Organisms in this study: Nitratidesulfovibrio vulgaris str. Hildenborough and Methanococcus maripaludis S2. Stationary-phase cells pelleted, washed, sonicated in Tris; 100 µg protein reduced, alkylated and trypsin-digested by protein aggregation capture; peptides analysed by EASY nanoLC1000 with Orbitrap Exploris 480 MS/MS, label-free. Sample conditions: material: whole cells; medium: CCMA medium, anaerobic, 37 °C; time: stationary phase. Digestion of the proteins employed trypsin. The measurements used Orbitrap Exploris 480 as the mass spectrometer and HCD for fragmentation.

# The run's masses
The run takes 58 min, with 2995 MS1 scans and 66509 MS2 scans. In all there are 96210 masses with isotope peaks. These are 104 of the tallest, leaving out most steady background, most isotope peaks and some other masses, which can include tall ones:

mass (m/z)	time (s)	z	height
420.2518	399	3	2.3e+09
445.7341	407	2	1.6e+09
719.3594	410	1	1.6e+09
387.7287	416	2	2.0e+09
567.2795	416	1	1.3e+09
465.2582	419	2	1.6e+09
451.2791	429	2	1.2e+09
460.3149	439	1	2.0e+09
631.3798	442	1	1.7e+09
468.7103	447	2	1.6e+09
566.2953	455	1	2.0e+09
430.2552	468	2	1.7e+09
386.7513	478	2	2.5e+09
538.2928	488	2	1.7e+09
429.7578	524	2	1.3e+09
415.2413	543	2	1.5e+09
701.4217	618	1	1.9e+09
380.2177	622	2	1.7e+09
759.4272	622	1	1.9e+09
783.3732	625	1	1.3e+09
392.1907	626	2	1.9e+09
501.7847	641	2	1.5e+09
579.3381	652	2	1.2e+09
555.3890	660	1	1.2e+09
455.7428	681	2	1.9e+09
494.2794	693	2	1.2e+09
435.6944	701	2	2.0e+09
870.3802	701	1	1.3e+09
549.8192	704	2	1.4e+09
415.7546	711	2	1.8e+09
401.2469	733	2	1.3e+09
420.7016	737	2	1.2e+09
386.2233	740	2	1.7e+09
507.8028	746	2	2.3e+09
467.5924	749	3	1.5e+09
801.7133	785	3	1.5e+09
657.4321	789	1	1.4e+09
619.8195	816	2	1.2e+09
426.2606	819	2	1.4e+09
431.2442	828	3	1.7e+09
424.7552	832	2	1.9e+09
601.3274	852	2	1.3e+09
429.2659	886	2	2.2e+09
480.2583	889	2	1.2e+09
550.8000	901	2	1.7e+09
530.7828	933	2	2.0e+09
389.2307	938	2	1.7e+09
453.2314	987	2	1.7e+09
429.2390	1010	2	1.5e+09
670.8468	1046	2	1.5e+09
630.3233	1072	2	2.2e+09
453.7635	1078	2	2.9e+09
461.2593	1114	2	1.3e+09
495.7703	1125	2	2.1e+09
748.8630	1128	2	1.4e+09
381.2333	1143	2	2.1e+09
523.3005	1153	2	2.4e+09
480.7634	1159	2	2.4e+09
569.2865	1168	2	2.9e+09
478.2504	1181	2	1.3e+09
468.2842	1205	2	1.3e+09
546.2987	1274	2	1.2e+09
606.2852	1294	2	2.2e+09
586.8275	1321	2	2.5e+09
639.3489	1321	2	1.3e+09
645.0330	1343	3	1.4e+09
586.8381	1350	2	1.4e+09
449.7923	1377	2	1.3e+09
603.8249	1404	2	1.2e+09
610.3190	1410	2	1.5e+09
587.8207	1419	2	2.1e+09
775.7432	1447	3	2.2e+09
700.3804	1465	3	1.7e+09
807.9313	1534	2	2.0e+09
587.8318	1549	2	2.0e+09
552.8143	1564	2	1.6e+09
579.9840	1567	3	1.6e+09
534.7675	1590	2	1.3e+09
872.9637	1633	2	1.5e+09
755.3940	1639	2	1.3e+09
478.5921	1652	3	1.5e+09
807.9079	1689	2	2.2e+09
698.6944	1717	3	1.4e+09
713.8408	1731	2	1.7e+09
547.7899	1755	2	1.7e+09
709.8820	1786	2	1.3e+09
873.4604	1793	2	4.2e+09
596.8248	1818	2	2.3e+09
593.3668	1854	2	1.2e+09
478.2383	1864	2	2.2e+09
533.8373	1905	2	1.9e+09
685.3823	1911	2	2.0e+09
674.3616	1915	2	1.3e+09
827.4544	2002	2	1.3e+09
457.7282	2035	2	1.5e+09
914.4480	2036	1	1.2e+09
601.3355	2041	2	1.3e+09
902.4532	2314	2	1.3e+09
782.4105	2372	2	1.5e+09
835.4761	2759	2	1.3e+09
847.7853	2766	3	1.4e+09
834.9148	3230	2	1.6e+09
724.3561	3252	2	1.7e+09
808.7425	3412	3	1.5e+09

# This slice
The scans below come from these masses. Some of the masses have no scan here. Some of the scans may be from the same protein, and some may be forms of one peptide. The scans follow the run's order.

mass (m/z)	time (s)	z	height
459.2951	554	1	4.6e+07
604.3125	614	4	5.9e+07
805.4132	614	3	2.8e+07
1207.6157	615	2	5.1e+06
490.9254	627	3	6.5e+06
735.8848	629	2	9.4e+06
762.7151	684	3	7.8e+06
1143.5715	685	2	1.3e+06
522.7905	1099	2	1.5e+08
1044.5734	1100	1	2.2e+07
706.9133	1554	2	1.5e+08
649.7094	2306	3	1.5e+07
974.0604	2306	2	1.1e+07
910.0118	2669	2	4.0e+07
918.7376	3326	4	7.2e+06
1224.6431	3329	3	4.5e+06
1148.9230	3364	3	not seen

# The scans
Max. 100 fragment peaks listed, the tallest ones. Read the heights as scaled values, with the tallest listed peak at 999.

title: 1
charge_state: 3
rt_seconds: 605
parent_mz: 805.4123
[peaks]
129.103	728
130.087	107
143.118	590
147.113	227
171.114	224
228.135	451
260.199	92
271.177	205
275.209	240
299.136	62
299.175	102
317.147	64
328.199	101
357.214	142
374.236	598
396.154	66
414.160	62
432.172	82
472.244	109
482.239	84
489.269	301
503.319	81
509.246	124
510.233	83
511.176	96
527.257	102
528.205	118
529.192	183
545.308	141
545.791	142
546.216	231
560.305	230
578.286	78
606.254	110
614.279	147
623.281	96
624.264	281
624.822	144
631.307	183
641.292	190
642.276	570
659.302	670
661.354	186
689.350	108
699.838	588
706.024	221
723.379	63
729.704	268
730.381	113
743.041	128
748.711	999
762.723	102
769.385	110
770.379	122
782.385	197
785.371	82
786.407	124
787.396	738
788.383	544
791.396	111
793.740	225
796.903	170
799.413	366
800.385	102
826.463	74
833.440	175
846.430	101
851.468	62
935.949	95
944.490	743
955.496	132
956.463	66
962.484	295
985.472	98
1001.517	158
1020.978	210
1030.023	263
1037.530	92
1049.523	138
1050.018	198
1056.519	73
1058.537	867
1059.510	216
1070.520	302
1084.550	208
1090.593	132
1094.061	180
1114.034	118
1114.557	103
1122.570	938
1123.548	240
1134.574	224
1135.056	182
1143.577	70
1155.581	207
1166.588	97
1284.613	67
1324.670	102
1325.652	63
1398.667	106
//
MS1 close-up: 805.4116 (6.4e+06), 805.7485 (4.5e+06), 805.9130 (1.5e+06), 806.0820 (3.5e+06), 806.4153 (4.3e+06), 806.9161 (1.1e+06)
Explained peaks: y1-H2O = 129.10; y1-NH3 = 130.09; a2 = 143.12; y1 = 147.11; b2 = 171.11; b3 = 228.14; a4 = 271.18; y2 = 275.21; b4 = 299.18; internal-EVK = 357.21; y4 = 503.32; b7-H2O = 509.25; b7-NH3 = 510.23; b7 = 527.26; y9^2+ = 545.79; y11^2+ = 624.82; y12^2+ = 689.35; b9 = 723.38; y21^3+ = 729.70; y22^3+ = 748.71; y14^2+ = 782.39; y23^3+ = 786.41; b17^2+ = 791.40; precursor-H2O^3+ = 799.41; y7 = 833.44; y15^2+ = 846.43; b10 = 851.47; y17^2+ = 944.49; b20^2+ = 956.46; y8 = 962.48; y18^2+ = 1001.52; b21^2+ = 1020.98; y19^2+ = 1030.02; b12 = 1037.53; y20-H2O^2+ = 1049.52; y20-NH3^2+ = 1050.02; y20^2+ = 1058.54; b22^2+ = 1070.52; y9 = 1090.59; y21^2+ = 1094.06; y22-NH3^2+ = 1114.03; y22^2+ = 1122.57; b23^2+ = 1134.57; b13 = 1166.59; b15 = 1324.67
Peptide: GLGAGGNPVKGEESAKENSEEVKK (0.99)

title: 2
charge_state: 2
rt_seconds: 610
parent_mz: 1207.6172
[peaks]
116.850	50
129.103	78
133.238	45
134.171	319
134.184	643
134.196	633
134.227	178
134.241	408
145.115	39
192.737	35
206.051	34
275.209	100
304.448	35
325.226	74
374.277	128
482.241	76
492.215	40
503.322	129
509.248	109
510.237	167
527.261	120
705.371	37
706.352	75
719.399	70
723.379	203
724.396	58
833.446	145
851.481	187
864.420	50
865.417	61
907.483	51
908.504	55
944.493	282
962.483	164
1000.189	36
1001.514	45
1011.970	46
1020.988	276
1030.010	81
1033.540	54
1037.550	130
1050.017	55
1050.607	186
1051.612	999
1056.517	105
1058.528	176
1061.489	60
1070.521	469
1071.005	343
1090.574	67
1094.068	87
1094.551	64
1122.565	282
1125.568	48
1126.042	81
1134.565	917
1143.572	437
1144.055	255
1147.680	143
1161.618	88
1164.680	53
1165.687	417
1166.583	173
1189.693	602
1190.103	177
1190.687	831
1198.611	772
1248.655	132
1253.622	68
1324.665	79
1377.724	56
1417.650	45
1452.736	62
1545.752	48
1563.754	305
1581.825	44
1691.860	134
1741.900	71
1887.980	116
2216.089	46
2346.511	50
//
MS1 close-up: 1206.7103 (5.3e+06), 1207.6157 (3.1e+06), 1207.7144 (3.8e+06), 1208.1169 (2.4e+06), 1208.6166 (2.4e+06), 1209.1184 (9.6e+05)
Same neutral mass as scan 1, at another charge and at about the same time. Recurring here: scan 1's y8, y9, y17^2+, y18^2+, y19^2+, y20^2+, y21^2+ and y22^2+.
Explained peaks: y1-H2O = 129.10; y2 = 275.21; internal-PVK = 325.23; y3 = 374.28; y4 = 503.32; b7-H2O = 509.25; b7-NH3 = 510.24; b7 = 527.26; b9-H2O = 705.37; b9-NH3 = 706.35; y6 = 719.40; b9 = 723.38; y7 = 833.45; b10 = 851.48; b11 = 908.50; y17^2+ = 944.49; y8 = 962.48; y18^2+ = 1001.51; b21-H2O^2+ = 1011.97; b21^2+ = 1020.99; y19^2+ = 1030.01; b12 = 1037.55; y20-NH3^2+ = 1050.02; y20^2+ = 1058.53; b22^2+ = 1070.52; y9 = 1090.57; y21^2+ = 1094.07; y22^2+ = 1122.57; b23-H2O^2+ = 1125.57; b23-NH3^2+ = 1126.04; b23^2+ = 1134.57; y10 = 1161.62; b13 = 1166.58; precursor-H2O^2+ = 1198.61; y11 = 1248.66; b14 = 1253.62; b15 = 1324.67; b16 = 1452.74; y14-H2O = 1545.75; y14 = 1563.75; b17 = 1581.83; y15 = 1691.86; y17 = 1887.98
Peptide: GLGAGGNPVKGEESAKENSEEVKK (0.99)

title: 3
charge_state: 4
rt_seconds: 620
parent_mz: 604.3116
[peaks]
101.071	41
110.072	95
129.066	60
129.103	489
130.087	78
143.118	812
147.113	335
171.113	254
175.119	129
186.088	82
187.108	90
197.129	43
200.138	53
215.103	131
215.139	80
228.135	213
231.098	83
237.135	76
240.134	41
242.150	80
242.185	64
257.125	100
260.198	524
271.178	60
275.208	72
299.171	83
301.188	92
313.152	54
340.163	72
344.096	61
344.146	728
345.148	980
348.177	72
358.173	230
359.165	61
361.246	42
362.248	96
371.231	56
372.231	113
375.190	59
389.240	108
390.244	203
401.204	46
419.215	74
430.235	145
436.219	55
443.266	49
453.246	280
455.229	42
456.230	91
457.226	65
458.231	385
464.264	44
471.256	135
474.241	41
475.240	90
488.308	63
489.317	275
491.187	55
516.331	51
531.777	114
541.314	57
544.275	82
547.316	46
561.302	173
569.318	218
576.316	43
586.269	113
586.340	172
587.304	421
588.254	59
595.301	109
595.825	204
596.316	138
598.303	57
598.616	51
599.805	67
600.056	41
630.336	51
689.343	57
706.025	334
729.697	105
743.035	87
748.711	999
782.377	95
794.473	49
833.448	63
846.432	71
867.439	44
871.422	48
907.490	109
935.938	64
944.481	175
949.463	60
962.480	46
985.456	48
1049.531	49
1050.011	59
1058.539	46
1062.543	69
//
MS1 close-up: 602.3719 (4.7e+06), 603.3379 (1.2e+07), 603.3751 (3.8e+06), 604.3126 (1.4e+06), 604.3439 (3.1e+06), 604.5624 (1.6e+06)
The same neutral mass as scan 1, at another charge and at about the same time. Recurring here: scan 1's y8, y12^2+, y14^2+, y15^2+, y17^2+, y20^2+, y21^3+ and y22^3+.
Explained peaks: y1-H2O = 129.10; y1-NH3 = 130.09; a2 = 143.12; y1 = 147.11; b2 = 171.11; internal-GAG = 186.09; a3 = 200.14; b3 = 228.14; internal-LGA = 242.15; a4 = 271.18; y2 = 275.21; b4 = 299.17; precursor-H2O^4+ = 599.81; precursor-NH3^4+ = 600.06; y12^2+ = 689.34; y20^3+ = 706.03; y21^3+ = 729.70; y22^3+ = 748.71; y14^2+ = 782.38; y7 = 833.45; y15^2+ = 846.43; y17^2+ = 944.48; y8 = 962.48; y20-H2O^2+ = 1049.53; y20-NH3^2+ = 1050.01; y20^2+ = 1058.54
Peptide: GLGAGGNPVKGEESAKENSEEVKK (0.90)

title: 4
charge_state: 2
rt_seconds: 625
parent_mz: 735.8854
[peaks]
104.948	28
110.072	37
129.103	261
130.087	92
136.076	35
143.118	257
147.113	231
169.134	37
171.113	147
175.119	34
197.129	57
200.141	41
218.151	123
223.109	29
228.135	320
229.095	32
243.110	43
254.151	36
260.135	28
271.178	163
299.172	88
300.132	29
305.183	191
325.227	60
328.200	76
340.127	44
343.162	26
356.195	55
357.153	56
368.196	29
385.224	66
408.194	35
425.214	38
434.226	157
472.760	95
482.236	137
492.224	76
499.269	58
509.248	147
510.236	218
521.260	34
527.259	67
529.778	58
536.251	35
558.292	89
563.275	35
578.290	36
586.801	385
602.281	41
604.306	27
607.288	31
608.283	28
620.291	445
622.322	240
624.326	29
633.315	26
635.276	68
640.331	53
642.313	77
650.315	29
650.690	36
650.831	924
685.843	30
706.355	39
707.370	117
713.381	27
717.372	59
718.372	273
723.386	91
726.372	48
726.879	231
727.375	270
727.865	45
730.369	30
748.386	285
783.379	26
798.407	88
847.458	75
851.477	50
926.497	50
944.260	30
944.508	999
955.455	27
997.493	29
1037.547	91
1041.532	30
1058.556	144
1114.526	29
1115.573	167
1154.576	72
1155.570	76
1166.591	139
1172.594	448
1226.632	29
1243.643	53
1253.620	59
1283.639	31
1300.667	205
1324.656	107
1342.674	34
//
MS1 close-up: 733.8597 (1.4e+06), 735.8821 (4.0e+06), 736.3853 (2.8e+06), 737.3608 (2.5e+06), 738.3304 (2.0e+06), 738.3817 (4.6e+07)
Relative to scan 1, the neutral mass is about 943.46 Da lighter. Shared peaks include that scan's b4, b7, b9, b10, b12, b13, b15 and y1. Moved by the same mass, divided by the ion's charge: that scan's y17^2+ to 472.76 (y9^2+ here), y18^2+ to 529.78 (y10^2+ here), y19^2+ to 558.29 (y11^2+ here), y20^2+ to 586.80 (y12^2+ here), y21^2+ to 622.32 (y13^2+ here).
Explained peaks: y1-H2O = 129.10; y1-NH3 = 130.09; a2 = 143.12; y1 = 147.11; internal-PV-CO = 169.13; b2 = 171.11; internal-PV = 197.13; a3 = 200.14; y2 = 218.15; b3 = 228.14; internal-GGN = 229.10; internal-GAGG = 243.11; a4 = 271.18; b4 = 299.17; internal-AGGN = 300.13; y3 = 305.18; internal-PVK = 325.23; a5 = 328.20; b5 = 356.20; internal-GNPV = 368.20; y4 = 434.23; y9^2+ = 472.76; b7-H2O = 509.25; b7-NH3 = 510.24; b7 = 527.26; y10^2+ = 529.78; y11^2+ = 558.29; y5 = 563.28; y12-NH3^2+ = 578.29; y12^2+ = 586.80; y6-H2O = 602.28; b8-NH3 = 607.29; y6 = 620.29; y13^2+ = 622.32; internal-PVKGEE = 640.33; y14-NH3^2+ = 642.31; y14^2+ = 650.83; b9-NH3 = 706.36; y15^2+ = 707.37; b9 = 723.39; precursor-H2O^2+ = 726.88; precursor-NH3^2+ = 727.38; y7 = 748.39; y8 = 847.46; b10 = 851.48; y9-H2O = 926.50; y9 = 944.51; b12 = 1037.55; y10-NH3 = 1041.53; y10 = 1058.56; y11 = 1115.57; y12-H2O = 1154.58; y12-NH3 = 1155.57; b13 = 1166.59; y12 = 1172.59; y13 = 1243.64; b14 = 1253.62; y14-NH3 = 1283.64; b15 = 1324.66
Peptide: GLGAGGNPVKGEESAK (0.99)

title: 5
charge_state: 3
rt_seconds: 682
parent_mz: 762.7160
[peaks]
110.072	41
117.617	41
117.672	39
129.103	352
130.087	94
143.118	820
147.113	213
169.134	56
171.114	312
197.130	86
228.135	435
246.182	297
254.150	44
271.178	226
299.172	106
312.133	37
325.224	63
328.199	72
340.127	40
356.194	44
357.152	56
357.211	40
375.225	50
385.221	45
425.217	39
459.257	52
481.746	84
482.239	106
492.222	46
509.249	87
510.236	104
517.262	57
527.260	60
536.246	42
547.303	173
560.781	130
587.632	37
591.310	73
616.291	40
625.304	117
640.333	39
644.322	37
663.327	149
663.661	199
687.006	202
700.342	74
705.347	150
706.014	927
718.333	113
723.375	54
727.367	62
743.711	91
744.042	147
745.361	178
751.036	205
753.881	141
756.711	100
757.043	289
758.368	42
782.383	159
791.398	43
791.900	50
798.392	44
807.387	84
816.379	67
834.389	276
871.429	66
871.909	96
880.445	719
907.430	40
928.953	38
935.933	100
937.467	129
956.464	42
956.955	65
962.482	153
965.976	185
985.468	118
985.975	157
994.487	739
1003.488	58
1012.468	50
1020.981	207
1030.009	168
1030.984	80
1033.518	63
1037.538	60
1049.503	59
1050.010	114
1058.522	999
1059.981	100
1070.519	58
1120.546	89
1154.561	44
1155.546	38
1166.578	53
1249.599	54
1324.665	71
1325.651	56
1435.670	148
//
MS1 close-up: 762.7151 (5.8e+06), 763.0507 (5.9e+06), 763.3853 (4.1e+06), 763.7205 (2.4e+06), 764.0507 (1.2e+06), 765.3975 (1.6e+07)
Compared with scan 1, the neutral mass is about 128.09 Da lighter. Recurring here: scan 1's b12, b13, b15, b17^2+, b20^2+, b21^2+, b22^2+ and y1. Shifted by that mass, divided by the ion's charge: that scan's y4 to 375.23 (y3 here), y7 to 705.35 (y6 here), y8 to 834.39 (y7 here), y9^2+ to 481.75 (y8^2+ here), y11^2+ to 560.78 (y10^2+ here).
Explained peaks: y1-H2O = 129.10; y1-NH3 = 130.09; a2 = 143.12; y1 = 147.11; internal-PV-CO = 169.13; b2 = 171.11; internal-PV = 197.13; b3 = 228.14; y2 = 246.18; a4 = 271.18; b4 = 299.17; internal-PVK = 325.22; a5 = 328.20; b5 = 356.19; y3-H2O = 357.21; y3 = 375.23; y8^2+ = 481.75; b7-H2O = 509.25; b7-NH3 = 510.24; y9^2+ = 517.26; b7 = 527.26; y10^2+ = 560.78; y5 = 591.31; y11-H2O^2+ = 616.29; y11^2+ = 625.30; internal-PVKGEE = 640.33; y20^3+ = 687.01; y6 = 705.35; y21^3+ = 706.01; y13^2+ = 718.33; b9 = 723.38; y22^3+ = 743.71; y22^3+ isotope = 744.04; precursor-H2O^3+ = 756.71; precursor-NH3^3+ = 757.04; y14^2+ = 782.38; b17^2+ = 791.40; b17^2+ isotope = 791.90; y7-H2O = 816.38; y7 = 834.39; y16-H2O^2+ = 871.43; y16^2+ = 880.45; y17-NH3^2+ = 928.95; y17^2+ = 937.47; b20^2+ = 956.46; y8 = 962.48; y18^2+ = 965.98; y19-H2O^2+ = 985.47; y19-NH3^2+ = 985.98; y19^2+ = 994.49; b21-NH3^2+ = 1012.47; b21^2+ = 1020.98; y20^2+ = 1030.01; y9 = 1033.52; b12 = 1037.54; y21-H2O^2+ = 1049.50; y21-NH3^2+ = 1050.01; y21^2+ = 1058.52; b22^2+ = 1070.52; y10 = 1120.55; b13 = 1166.58; y11 = 1249.60; b15 = 1324.67; y13 = 1435.67
Peptide: GLGAGGNPVKGEESAKENSEEVK (0.99)

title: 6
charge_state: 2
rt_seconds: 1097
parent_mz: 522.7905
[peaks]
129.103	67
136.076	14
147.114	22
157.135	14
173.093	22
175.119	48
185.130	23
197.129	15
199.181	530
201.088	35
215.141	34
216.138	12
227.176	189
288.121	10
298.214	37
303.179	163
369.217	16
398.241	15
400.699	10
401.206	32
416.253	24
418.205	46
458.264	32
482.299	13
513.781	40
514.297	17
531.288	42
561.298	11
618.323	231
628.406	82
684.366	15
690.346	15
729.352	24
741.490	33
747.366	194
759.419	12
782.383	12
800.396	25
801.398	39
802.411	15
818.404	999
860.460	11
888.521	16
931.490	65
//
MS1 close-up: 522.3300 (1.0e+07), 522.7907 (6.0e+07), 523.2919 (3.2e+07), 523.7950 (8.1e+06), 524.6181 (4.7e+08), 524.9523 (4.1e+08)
Explained peaks: internal-IA-CO = 157.14; internal-AE-CO = 173.09; y1 = 175.12; internal-IA = 185.13; a2 = 199.18; internal-AE = 201.09; b2 = 227.18; internal-AES = 288.12; b3 = 298.21; y3 = 303.18; y8-H2O^2+ = 400.70; internal-IAES = 401.21; y4 = 418.21; precursor-H2O^2+ = 513.78; y5 = 531.29; y6 = 618.32; y7-H2O = 729.35; y7 = 747.37; y8-H2O = 800.40; y8 = 818.40; y9 = 931.49
Peptide: LIAESIDGAR (0.99)

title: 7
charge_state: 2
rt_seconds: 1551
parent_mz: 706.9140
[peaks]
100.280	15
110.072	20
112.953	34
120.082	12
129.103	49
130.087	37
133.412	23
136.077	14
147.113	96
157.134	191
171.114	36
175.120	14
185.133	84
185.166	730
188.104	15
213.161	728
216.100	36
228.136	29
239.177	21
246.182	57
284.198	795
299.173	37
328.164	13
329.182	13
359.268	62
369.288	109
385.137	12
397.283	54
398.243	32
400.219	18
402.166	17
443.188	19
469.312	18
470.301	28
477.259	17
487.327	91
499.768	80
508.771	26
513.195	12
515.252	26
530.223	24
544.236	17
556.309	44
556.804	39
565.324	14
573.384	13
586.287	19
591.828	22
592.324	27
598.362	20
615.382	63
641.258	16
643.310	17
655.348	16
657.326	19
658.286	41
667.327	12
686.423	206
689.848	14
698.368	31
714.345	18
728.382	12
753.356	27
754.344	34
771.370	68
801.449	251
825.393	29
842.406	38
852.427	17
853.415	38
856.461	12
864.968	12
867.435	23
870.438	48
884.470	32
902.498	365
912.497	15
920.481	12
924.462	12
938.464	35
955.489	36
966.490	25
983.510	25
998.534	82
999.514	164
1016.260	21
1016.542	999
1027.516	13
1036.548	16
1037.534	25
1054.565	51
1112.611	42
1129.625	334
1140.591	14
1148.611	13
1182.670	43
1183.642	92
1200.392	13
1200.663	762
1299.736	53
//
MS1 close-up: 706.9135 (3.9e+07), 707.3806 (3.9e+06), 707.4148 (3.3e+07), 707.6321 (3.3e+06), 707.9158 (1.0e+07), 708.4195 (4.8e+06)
Explained peaks: y1-H2O = 129.10; y1-NH3 = 130.09; y1 = 147.11; internal-VA = 171.11; a2 = 185.17; internal-NT-CO = 188.10; b2 = 213.16; internal-NT = 216.10; internal-IN = 228.14; y2 = 246.18; b3 = 284.20; internal-AIN = 299.17; internal-AQQ = 328.16; internal-INT = 329.18; y3 = 359.27; a4 = 369.29; b4 = 397.28; internal-VAIN = 398.24; internal-AINT = 400.22; internal-NTDA = 402.17; internal-DAQQ = 443.19; y4-H2O = 469.31; y4-NH3 = 470.30; y4 = 487.33; y9-H2O^2+ = 499.77; y9^2+ = 508.77; y10-H2O^2+ = 556.31; y10-NH3^2+ = 556.80; y11-H2O^2+ = 591.83; y11-NH3^2+ = 592.32; y5-NH3 = 598.36; y5 = 615.38; y6 = 686.42; y7 = 801.45; y8 = 902.50; y9-H2O = 998.53; y9-NH3 = 999.51; y9 = 1016.54; b10-H2O = 1036.55; b10-NH3 = 1037.53; b10 = 1054.57; y10 = 1129.63; y11-NH3 = 1183.64; y11 = 1200.66; y12 = 1299.74
Peptide: IVAINTDAQQLVK (0.99)

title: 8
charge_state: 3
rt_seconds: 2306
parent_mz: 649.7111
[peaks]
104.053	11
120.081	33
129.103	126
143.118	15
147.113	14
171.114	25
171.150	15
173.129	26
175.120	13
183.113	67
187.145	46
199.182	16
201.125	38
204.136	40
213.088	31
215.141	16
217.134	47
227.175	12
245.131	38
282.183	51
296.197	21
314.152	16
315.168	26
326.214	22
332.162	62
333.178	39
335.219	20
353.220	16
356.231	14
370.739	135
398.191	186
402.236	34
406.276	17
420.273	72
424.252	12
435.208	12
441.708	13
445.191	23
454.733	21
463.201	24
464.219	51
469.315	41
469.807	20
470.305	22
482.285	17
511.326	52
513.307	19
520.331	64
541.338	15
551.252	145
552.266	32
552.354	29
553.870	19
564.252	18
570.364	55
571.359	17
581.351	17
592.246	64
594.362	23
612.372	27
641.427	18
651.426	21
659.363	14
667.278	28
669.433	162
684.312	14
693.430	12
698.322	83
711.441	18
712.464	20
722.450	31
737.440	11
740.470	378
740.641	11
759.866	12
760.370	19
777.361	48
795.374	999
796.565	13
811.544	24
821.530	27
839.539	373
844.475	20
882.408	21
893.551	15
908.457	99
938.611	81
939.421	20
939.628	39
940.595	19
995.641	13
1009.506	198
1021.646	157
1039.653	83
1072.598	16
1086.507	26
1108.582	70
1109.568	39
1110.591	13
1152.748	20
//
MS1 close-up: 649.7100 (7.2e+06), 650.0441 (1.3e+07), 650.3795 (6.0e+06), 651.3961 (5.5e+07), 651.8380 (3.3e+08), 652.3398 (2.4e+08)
Explained peaks: imm M = 104.05; imm F = 120.08; y1-H2O = 129.10; internal-VA-CO = 143.12; y1 = 147.11; internal-VA = 171.11; internal-TV-CO = 173.13; internal-TV-H2O = 183.11; internal-LT-CO = 187.15; internal-TV = 201.13; y2 = 204.14; internal-LT = 215.14; internal-PF-CO = 217.13; internal-PF = 245.13; internal-PFS-H2O = 314.15; y3-H2O = 315.17; b7-H2O^2+ = 326.21; internal-PFS = 332.16; y3 = 333.18; b7^2+ = 335.22; b4 = 356.23; b8^2+ = 370.74; y7^2+ = 398.19; b9^2+ = 420.27; y8^2+ = 454.73; internal-PFSM = 463.20; y4 = 464.22; b5 = 469.32; b10^2+ = 469.81; b10^2+ isotope = 470.31; b11-H2O^2+ = 511.33; b11^2+ = 520.33; y5 = 551.25; b6-H2O = 552.35; b6 = 570.36; internal-PFSME = 592.25; b7-H2O = 651.43; b7 = 669.43; y6 = 698.32; b8 = 740.47; y7-H2O = 777.36; y7 = 795.37; a9 = 811.54; b9-H2O = 821.53; b9 = 839.54; y8 = 908.46; b10 = 938.61; y9 = 1009.51; b11-H2O = 1021.65; b11 = 1039.65; y10 = 1108.58; b12 = 1152.75
Peptide: KVGALTVAVVTLPFSMEGK (0.99)

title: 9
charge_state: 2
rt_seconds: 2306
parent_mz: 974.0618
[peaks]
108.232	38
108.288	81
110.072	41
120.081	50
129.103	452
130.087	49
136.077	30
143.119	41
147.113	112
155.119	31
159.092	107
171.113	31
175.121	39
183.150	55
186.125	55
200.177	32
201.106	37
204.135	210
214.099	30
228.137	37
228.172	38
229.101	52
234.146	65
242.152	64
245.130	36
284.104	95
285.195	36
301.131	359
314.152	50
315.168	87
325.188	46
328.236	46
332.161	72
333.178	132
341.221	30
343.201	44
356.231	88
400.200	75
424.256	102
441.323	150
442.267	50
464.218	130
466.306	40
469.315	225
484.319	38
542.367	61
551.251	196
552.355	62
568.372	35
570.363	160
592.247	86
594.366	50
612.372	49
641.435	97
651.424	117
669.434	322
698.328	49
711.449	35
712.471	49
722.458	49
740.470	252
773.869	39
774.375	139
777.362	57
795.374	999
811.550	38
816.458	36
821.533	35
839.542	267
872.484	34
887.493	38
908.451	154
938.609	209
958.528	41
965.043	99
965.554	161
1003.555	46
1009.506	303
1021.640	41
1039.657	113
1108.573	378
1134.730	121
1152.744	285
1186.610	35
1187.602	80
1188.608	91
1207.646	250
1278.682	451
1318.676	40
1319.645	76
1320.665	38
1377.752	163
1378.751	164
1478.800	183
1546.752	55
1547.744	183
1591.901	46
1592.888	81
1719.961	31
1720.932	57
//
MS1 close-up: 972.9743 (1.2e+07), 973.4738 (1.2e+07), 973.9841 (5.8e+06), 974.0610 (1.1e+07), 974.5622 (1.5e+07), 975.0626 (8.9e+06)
The same neutral mass as scan 8, in a different charge state and at about the same time. Shared peaks include scan 8's y3, y4, y5, y6, y7, y8, y9 and y10.
Explained peaks: imm F = 120.08; y1-H2O = 129.10; y1-NH3 = 130.09; internal-VA-CO = 143.12; y1 = 147.11; internal-VA = 171.11; y2-H2O = 186.13; a2 = 200.18; y2 = 204.14; internal-VGA = 228.14; b2 = 228.17; internal-GAL = 242.15; internal-PF = 245.13; b3 = 285.20; internal-PFS-H2O = 314.15; y3-H2O = 315.17; a4 = 328.24; internal-PFS = 332.16; y3 = 333.18; internal-VGAL = 341.22; internal-GALT = 343.20; b4 = 356.23; a5 = 441.32; y4 = 464.22; b5 = 469.32; a6 = 542.37; y5 = 551.25; b6-H2O = 552.36; b6 = 570.36; internal-PFSME = 592.25; a7 = 641.44; b7-H2O = 651.42; b7 = 669.43; y6 = 698.33; a8 = 712.47; b8-H2O = 722.46; b8 = 740.47; y7-H2O = 777.36; y7 = 795.37; a9 = 811.55; b9-H2O = 821.53; b9 = 839.54; b17^2+ = 872.48; y8 = 908.45; b10 = 938.61; precursor-H2O^2+ = 965.04; precursor-NH3^2+ = 965.55; y9 = 1009.51; b11-H2O = 1021.64; b11 = 1039.66; y10 = 1108.57; b12-H2O = 1134.73; b12 = 1152.74; y11 = 1207.65; y12 = 1278.68; y13 = 1377.75; y13 isotope = 1378.75; y14 = 1478.80; y15 = 1591.90; y17 = 1719.96
Peptide: KVGALTVAVVTLPFSMEGK (0.99)

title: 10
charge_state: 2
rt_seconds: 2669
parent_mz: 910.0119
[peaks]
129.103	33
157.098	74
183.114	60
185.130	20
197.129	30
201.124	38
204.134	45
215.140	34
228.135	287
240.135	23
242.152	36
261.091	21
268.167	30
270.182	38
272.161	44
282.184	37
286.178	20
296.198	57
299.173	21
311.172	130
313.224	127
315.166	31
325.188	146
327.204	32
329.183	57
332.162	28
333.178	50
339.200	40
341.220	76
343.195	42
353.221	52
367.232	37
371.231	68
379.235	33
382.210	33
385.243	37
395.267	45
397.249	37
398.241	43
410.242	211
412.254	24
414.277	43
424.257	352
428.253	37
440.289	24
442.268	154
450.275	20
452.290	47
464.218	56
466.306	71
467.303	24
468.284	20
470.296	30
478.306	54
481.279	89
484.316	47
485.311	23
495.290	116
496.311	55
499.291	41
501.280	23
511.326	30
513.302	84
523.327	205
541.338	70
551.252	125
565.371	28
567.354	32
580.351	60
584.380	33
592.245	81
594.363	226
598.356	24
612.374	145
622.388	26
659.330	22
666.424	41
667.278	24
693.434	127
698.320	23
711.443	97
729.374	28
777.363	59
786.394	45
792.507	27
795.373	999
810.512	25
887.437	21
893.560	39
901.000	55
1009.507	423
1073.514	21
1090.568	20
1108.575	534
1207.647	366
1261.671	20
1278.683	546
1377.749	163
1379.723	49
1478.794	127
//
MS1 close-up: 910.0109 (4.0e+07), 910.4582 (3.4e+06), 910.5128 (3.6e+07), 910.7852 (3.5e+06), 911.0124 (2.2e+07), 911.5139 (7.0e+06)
Against scan 9, this peptide measures about 128.10 Da lighter. Recurring here: that scan's y6, y7, y9, y10, y11, y12, y13 and y14. Moved by the same mass: scan 9's b3 to 157.10 (b2 here), b4 to 228.14 (b3 here), b5 to 341.22 (b4 here), b6 to 442.27 (b5 here), b7 to 541.34 (b6 here).
Explained peaks: a2 = 129.10; b2 = 157.10; internal-TV-H2O = 183.11; internal-AL = 185.13; internal-LT-H2O = 197.13; internal-TV = 201.12; y2 = 204.13; internal-LT = 215.14; b3 = 228.14; internal-GAL = 242.15; internal-ME = 261.09; internal-ALT-H2O = 268.17; internal-VAV = 270.18; internal-TVA = 272.16; internal-ALT = 286.18; a4 = 313.22; y3-H2O = 315.17; internal-PFS = 332.16; y3 = 333.18; b4 = 341.22; internal-TVAV = 371.23; b5-H2O = 424.26; b5 = 442.27; y4 = 464.22; b6-H2O = 523.33; b6 = 541.34; y5 = 551.25; a7 = 584.38; internal-PFSME = 592.25; b7-H2O = 594.36; b7 = 612.37; b8-H2O = 693.43; y6 = 698.32; b8 = 711.44; y7-H2O = 777.36; b9-H2O = 792.51; y7 = 795.37; b9 = 810.51; precursor-H2O^2+ = 901.00; y9 = 1009.51; y10-H2O = 1090.57; y10 = 1108.58; y11 = 1207.65; y12 = 1278.68; y13 = 1377.75; y14 = 1478.79
Peptide: VGALTVAVVTLPFSMEGK (0.99)
Another precursor seems to contribute: NMITGAAQMDGAIIVVAATDGPMPQTR, charge 3, m/z 910.45; its peaks: y4 = 501.28; y6 = 729.37; y7 = 786.39; y10 = 1073.51

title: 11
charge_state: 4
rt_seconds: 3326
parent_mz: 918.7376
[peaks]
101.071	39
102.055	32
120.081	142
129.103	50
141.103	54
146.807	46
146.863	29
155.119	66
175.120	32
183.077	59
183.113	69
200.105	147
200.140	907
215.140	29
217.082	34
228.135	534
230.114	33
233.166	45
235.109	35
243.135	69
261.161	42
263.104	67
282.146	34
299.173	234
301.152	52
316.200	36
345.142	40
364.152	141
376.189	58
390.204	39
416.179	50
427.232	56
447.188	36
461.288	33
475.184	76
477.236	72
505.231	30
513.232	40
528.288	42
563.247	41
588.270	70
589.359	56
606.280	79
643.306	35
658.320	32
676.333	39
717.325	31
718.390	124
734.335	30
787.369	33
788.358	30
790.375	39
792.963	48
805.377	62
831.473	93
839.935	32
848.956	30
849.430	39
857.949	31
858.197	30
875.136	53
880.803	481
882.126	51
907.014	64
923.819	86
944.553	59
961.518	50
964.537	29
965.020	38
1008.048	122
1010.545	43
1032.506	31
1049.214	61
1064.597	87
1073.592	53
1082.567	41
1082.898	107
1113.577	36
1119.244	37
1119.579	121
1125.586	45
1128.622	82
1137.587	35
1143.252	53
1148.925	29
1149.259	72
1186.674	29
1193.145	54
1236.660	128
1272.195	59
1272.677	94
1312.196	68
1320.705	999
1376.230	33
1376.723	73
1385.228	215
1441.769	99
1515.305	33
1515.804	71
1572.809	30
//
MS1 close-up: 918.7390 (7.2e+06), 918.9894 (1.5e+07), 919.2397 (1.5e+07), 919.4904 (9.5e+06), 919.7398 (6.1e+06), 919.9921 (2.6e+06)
Explained peaks: imm Q = 101.07; imm E = 102.06; imm F = 120.08; y1 = 175.12; internal-AQ = 200.11; a2 = 200.14; internal-LE-CO = 215.14; internal-TD = 217.08; b2 = 228.14; internal-QT = 230.11; internal-FL-CO = 233.17; internal-DF-CO = 235.11; internal-LE = 243.14; internal-FL = 261.16; internal-DF = 263.10; b3-NH3 = 282.15; b3 = 299.17; internal-AQT = 301.15; internal-QTD = 345.14; internal-TDF = 364.15; internal-DFL = 376.19; internal-FLE = 390.20; internal-AQTD = 416.18; b4 = 427.23; y4 = 461.29; internal-TDFL = 477.24; internal-DFLE = 505.23; internal-PASEQ = 513.23; b5 = 528.29; b6 = 643.31; y6 = 718.39; b7 = 790.38; y13^2+ = 792.96; y7 = 831.47; y23^3+ = 880.80; y15^2+ = 907.01; y24^3+ = 923.82; y8 = 944.55; y25^3+ = 961.52; y16^2+ = 964.54; y17^2+ = 1008.05; y26^3+ = 1010.55; b9 = 1032.51; y18^2+ = 1064.60; y9 = 1073.59; y28^3+ = 1082.57; y28^3+ isotope = 1082.90; y19^2+ = 1128.62; y30^3+ = 1148.93; y30^3+ isotope = 1149.26; y10 = 1186.67; y20^2+ = 1193.15; y21^2+ = 1236.66; y22^2+ = 1272.20; y23-NH3^2+ = 1312.20; y23^2+ = 1320.71; y24-H2O^2+ = 1376.23; y24-NH3^2+ = 1376.72; y24^2+ = 1385.23; y25^2+ = 1441.77; y26^2+ = 1515.31; y26^2+ isotope = 1515.80; y27^2+ = 1572.81
Peptide: NIAQTDFLEPASEQLSDIDRELLELIEQSKAR (0.90)

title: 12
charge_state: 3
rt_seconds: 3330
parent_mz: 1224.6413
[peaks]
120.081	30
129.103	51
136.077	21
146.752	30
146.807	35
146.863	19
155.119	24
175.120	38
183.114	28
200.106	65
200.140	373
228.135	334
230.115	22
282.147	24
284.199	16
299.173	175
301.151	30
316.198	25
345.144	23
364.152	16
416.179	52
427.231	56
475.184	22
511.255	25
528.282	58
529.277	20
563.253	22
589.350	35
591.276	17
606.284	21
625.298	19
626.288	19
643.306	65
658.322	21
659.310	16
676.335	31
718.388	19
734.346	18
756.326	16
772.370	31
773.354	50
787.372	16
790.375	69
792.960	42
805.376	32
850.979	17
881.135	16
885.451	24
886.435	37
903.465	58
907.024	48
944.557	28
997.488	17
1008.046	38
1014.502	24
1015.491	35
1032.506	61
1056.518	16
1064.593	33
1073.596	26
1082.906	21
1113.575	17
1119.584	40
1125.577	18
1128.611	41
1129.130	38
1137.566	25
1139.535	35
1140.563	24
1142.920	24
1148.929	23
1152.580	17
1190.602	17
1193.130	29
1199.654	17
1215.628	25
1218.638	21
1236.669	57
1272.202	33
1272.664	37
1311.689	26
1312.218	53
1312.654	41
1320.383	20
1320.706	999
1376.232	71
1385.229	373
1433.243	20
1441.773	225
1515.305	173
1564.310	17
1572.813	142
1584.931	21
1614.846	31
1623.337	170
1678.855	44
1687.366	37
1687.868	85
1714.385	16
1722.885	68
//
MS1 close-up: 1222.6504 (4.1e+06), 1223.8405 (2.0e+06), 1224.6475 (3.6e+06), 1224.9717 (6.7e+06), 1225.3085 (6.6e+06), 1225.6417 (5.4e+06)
Same neutral mass as scan 11, at another charge and at about the same time. The peaks in common include scan 11's y20^2+, y21^2+, y23^2+, y24^2+, y25^2+, y26^2+, y27^2+ and y30^3+.
Explained peaks: imm F = 120.08; y1 = 175.12; internal-AQ = 200.11; a2 = 200.14; b2 = 228.14; internal-QT = 230.12; b3-NH3 = 282.15; b3 = 299.17; internal-AQT = 301.15; internal-QTD = 345.14; internal-TDF = 364.15; internal-AQTD = 416.18; b4 = 427.23; b5-NH3 = 511.26; b5 = 528.28; y5 = 589.35; b6-H2O = 625.30; b6-NH3 = 626.29; b6 = 643.31; y6 = 718.39; b7-H2O = 772.37; b7-NH3 = 773.35; b7 = 790.38; y13^2+ = 792.96; b8-H2O = 885.45; b8-NH3 = 886.44; b8 = 903.47; y15^2+ = 907.02; y8 = 944.56; y17^2+ = 1008.05; b9-H2O = 1014.50; b9-NH3 = 1015.49; b9 = 1032.51; y18^2+ = 1064.59; y9 = 1073.60; y19^2+ = 1128.61; y30^3+ = 1148.93; y20^2+ = 1193.13; precursor-H2O^3+ = 1218.64; y21^2+ = 1236.67; y23-H2O^2+ = 1311.69; y23^2+ = 1320.71; y24-H2O^2+ = 1376.23; y24^2+ = 1385.23; y25-NH3^2+ = 1433.24; y25^2+ = 1441.77; y26^2+ = 1515.31; y27-NH3^2+ = 1564.31; y27^2+ = 1572.81; y13 = 1584.93; y28-NH3^2+ = 1614.85; y28^2+ = 1623.34; y29-NH3^2+ = 1678.86; y29^2+ = 1687.37; y29^2+ isotope = 1687.87; y30-NH3^2+ = 1714.39; y30^2+ = 1722.89
Peptide: NIAQTDFLEPASEQLSDIDRELLELIEQSKAR (0.99)

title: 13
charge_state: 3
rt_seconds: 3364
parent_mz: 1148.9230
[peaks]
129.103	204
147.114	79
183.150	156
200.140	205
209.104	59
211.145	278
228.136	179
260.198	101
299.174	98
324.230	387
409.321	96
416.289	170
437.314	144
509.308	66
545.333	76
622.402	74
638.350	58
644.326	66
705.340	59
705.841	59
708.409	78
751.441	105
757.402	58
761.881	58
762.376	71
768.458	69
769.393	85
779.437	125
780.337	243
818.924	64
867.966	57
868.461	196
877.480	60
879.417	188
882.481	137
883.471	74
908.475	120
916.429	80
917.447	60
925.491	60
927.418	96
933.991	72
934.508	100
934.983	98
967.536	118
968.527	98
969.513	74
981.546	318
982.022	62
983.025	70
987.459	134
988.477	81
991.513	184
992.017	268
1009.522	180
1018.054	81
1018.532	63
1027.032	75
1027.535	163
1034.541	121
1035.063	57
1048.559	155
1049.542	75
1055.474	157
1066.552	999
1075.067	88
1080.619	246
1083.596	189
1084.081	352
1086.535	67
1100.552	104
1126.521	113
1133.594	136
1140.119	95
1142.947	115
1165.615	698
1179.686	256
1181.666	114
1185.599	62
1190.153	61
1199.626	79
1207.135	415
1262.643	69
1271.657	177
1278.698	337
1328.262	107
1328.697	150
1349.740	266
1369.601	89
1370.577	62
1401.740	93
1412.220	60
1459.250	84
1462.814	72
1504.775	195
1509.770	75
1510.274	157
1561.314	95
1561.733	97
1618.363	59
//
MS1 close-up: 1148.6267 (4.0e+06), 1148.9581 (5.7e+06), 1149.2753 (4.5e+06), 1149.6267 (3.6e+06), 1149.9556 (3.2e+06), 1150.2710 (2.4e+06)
Against scan 12, the neutral mass is about 227.15 Da lighter. The peaks in common include that scan's b2 and b3. Shifted by that mass, divided by the ion's charge: scan 12's y23^2+ to 1207.14 (y21^2+ here), y24^2+ to 1271.66 (y22^2+ here), y26^2+ to 1401.74 (y24^2+ here), y27^2+ to 1459.25 (y25^2+ here), y28^2+ to 1509.77 (y26^2+ here).
Explained peaks: y1-H2O = 129.10; y1 = 147.11; a2 = 200.14; b2 = 228.14; b3 = 299.17; y27^3+ = 1049.54; y21^2+ = 1207.14; y22-H2O^2+ = 1262.64; y22^2+ = 1271.66; y24^2+ = 1401.74; b25-H2O^2+ = 1412.22; y25^2+ = 1459.25; y26^2+ = 1509.77; y26^2+ isotope = 1510.27
Peptide: NIAQTDFLEPASEQLSDIDRELLELIEQSK (0.90)
Another precursor seems to contribute: IPLLGQEMVVVKLDTDDDLAIVGTEAYEGVIK, charge 3, m/z 1148.62; its peaks: b2 = 211.15; y2 = 260.20; b3 = 324.23; y4 = 416.29; b4 = 437.31; y5 = 545.33; b6 = 622.40; b7 = 751.44; y7 = 779.44; b8 = 882.48; y8 = 908.48; b9 = 981.55; y9 = 1009.52; y10 = 1066.55; b10 = 1080.62; y11 = 1165.62; b11 = 1179.69; y12 = 1278.70; y13 = 1349.74

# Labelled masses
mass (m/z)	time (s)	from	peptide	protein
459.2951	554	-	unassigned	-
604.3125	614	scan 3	GLGAGGNPVKGEESAKENSEEVKK	ftsZ
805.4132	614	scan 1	GLGAGGNPVKGEESAKENSEEVKK	ftsZ
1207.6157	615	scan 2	GLGAGGNPVKGEESAKENSEEVKK	ftsZ
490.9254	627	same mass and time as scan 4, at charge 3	GLGAGGNPVKGEESAK	ftsZ
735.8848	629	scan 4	GLGAGGNPVKGEESAK	ftsZ
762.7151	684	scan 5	GLGAGGNPVKGEESAKENSEEVK	ftsZ
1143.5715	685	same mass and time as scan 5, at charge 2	GLGAGGNPVKGEESAKENSEEVK	ftsZ
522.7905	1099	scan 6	LIAESIDGAR	ftsZ
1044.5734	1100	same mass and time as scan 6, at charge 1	LIAESIDGAR	ftsZ
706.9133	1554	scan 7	IVAINTDAQQLVK	ftsZ
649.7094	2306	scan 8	KVGALTVAVVTLPFSMEGK	ftsZ
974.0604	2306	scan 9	KVGALTVAVVTLPFSMEGK	ftsZ
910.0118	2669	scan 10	VGALTVAVVTLPFSMEGK	ftsZ
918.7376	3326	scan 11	NIAQTDFLEPASEQLSDIDRELLELIEQSKAR	ftsZ
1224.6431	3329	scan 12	NIAQTDFLEPASEQLSDIDRELLELIEQSKAR	ftsZ
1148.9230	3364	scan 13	NIAQTDFLEPASEQLSDIDRELLELIEQSK	ftsZ

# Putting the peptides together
- Scans 1, 2, 3, 4, 5, 6, 7, 8, 9, 10, 11, 12 and 13: 9 peptides of Cell division protein FtsZ (ftsZ, Q6LXB6, Methanococcus maripaludis). These scans cover residues 6-37, 54-76, 92-115 and 147-165 of its 360 residues.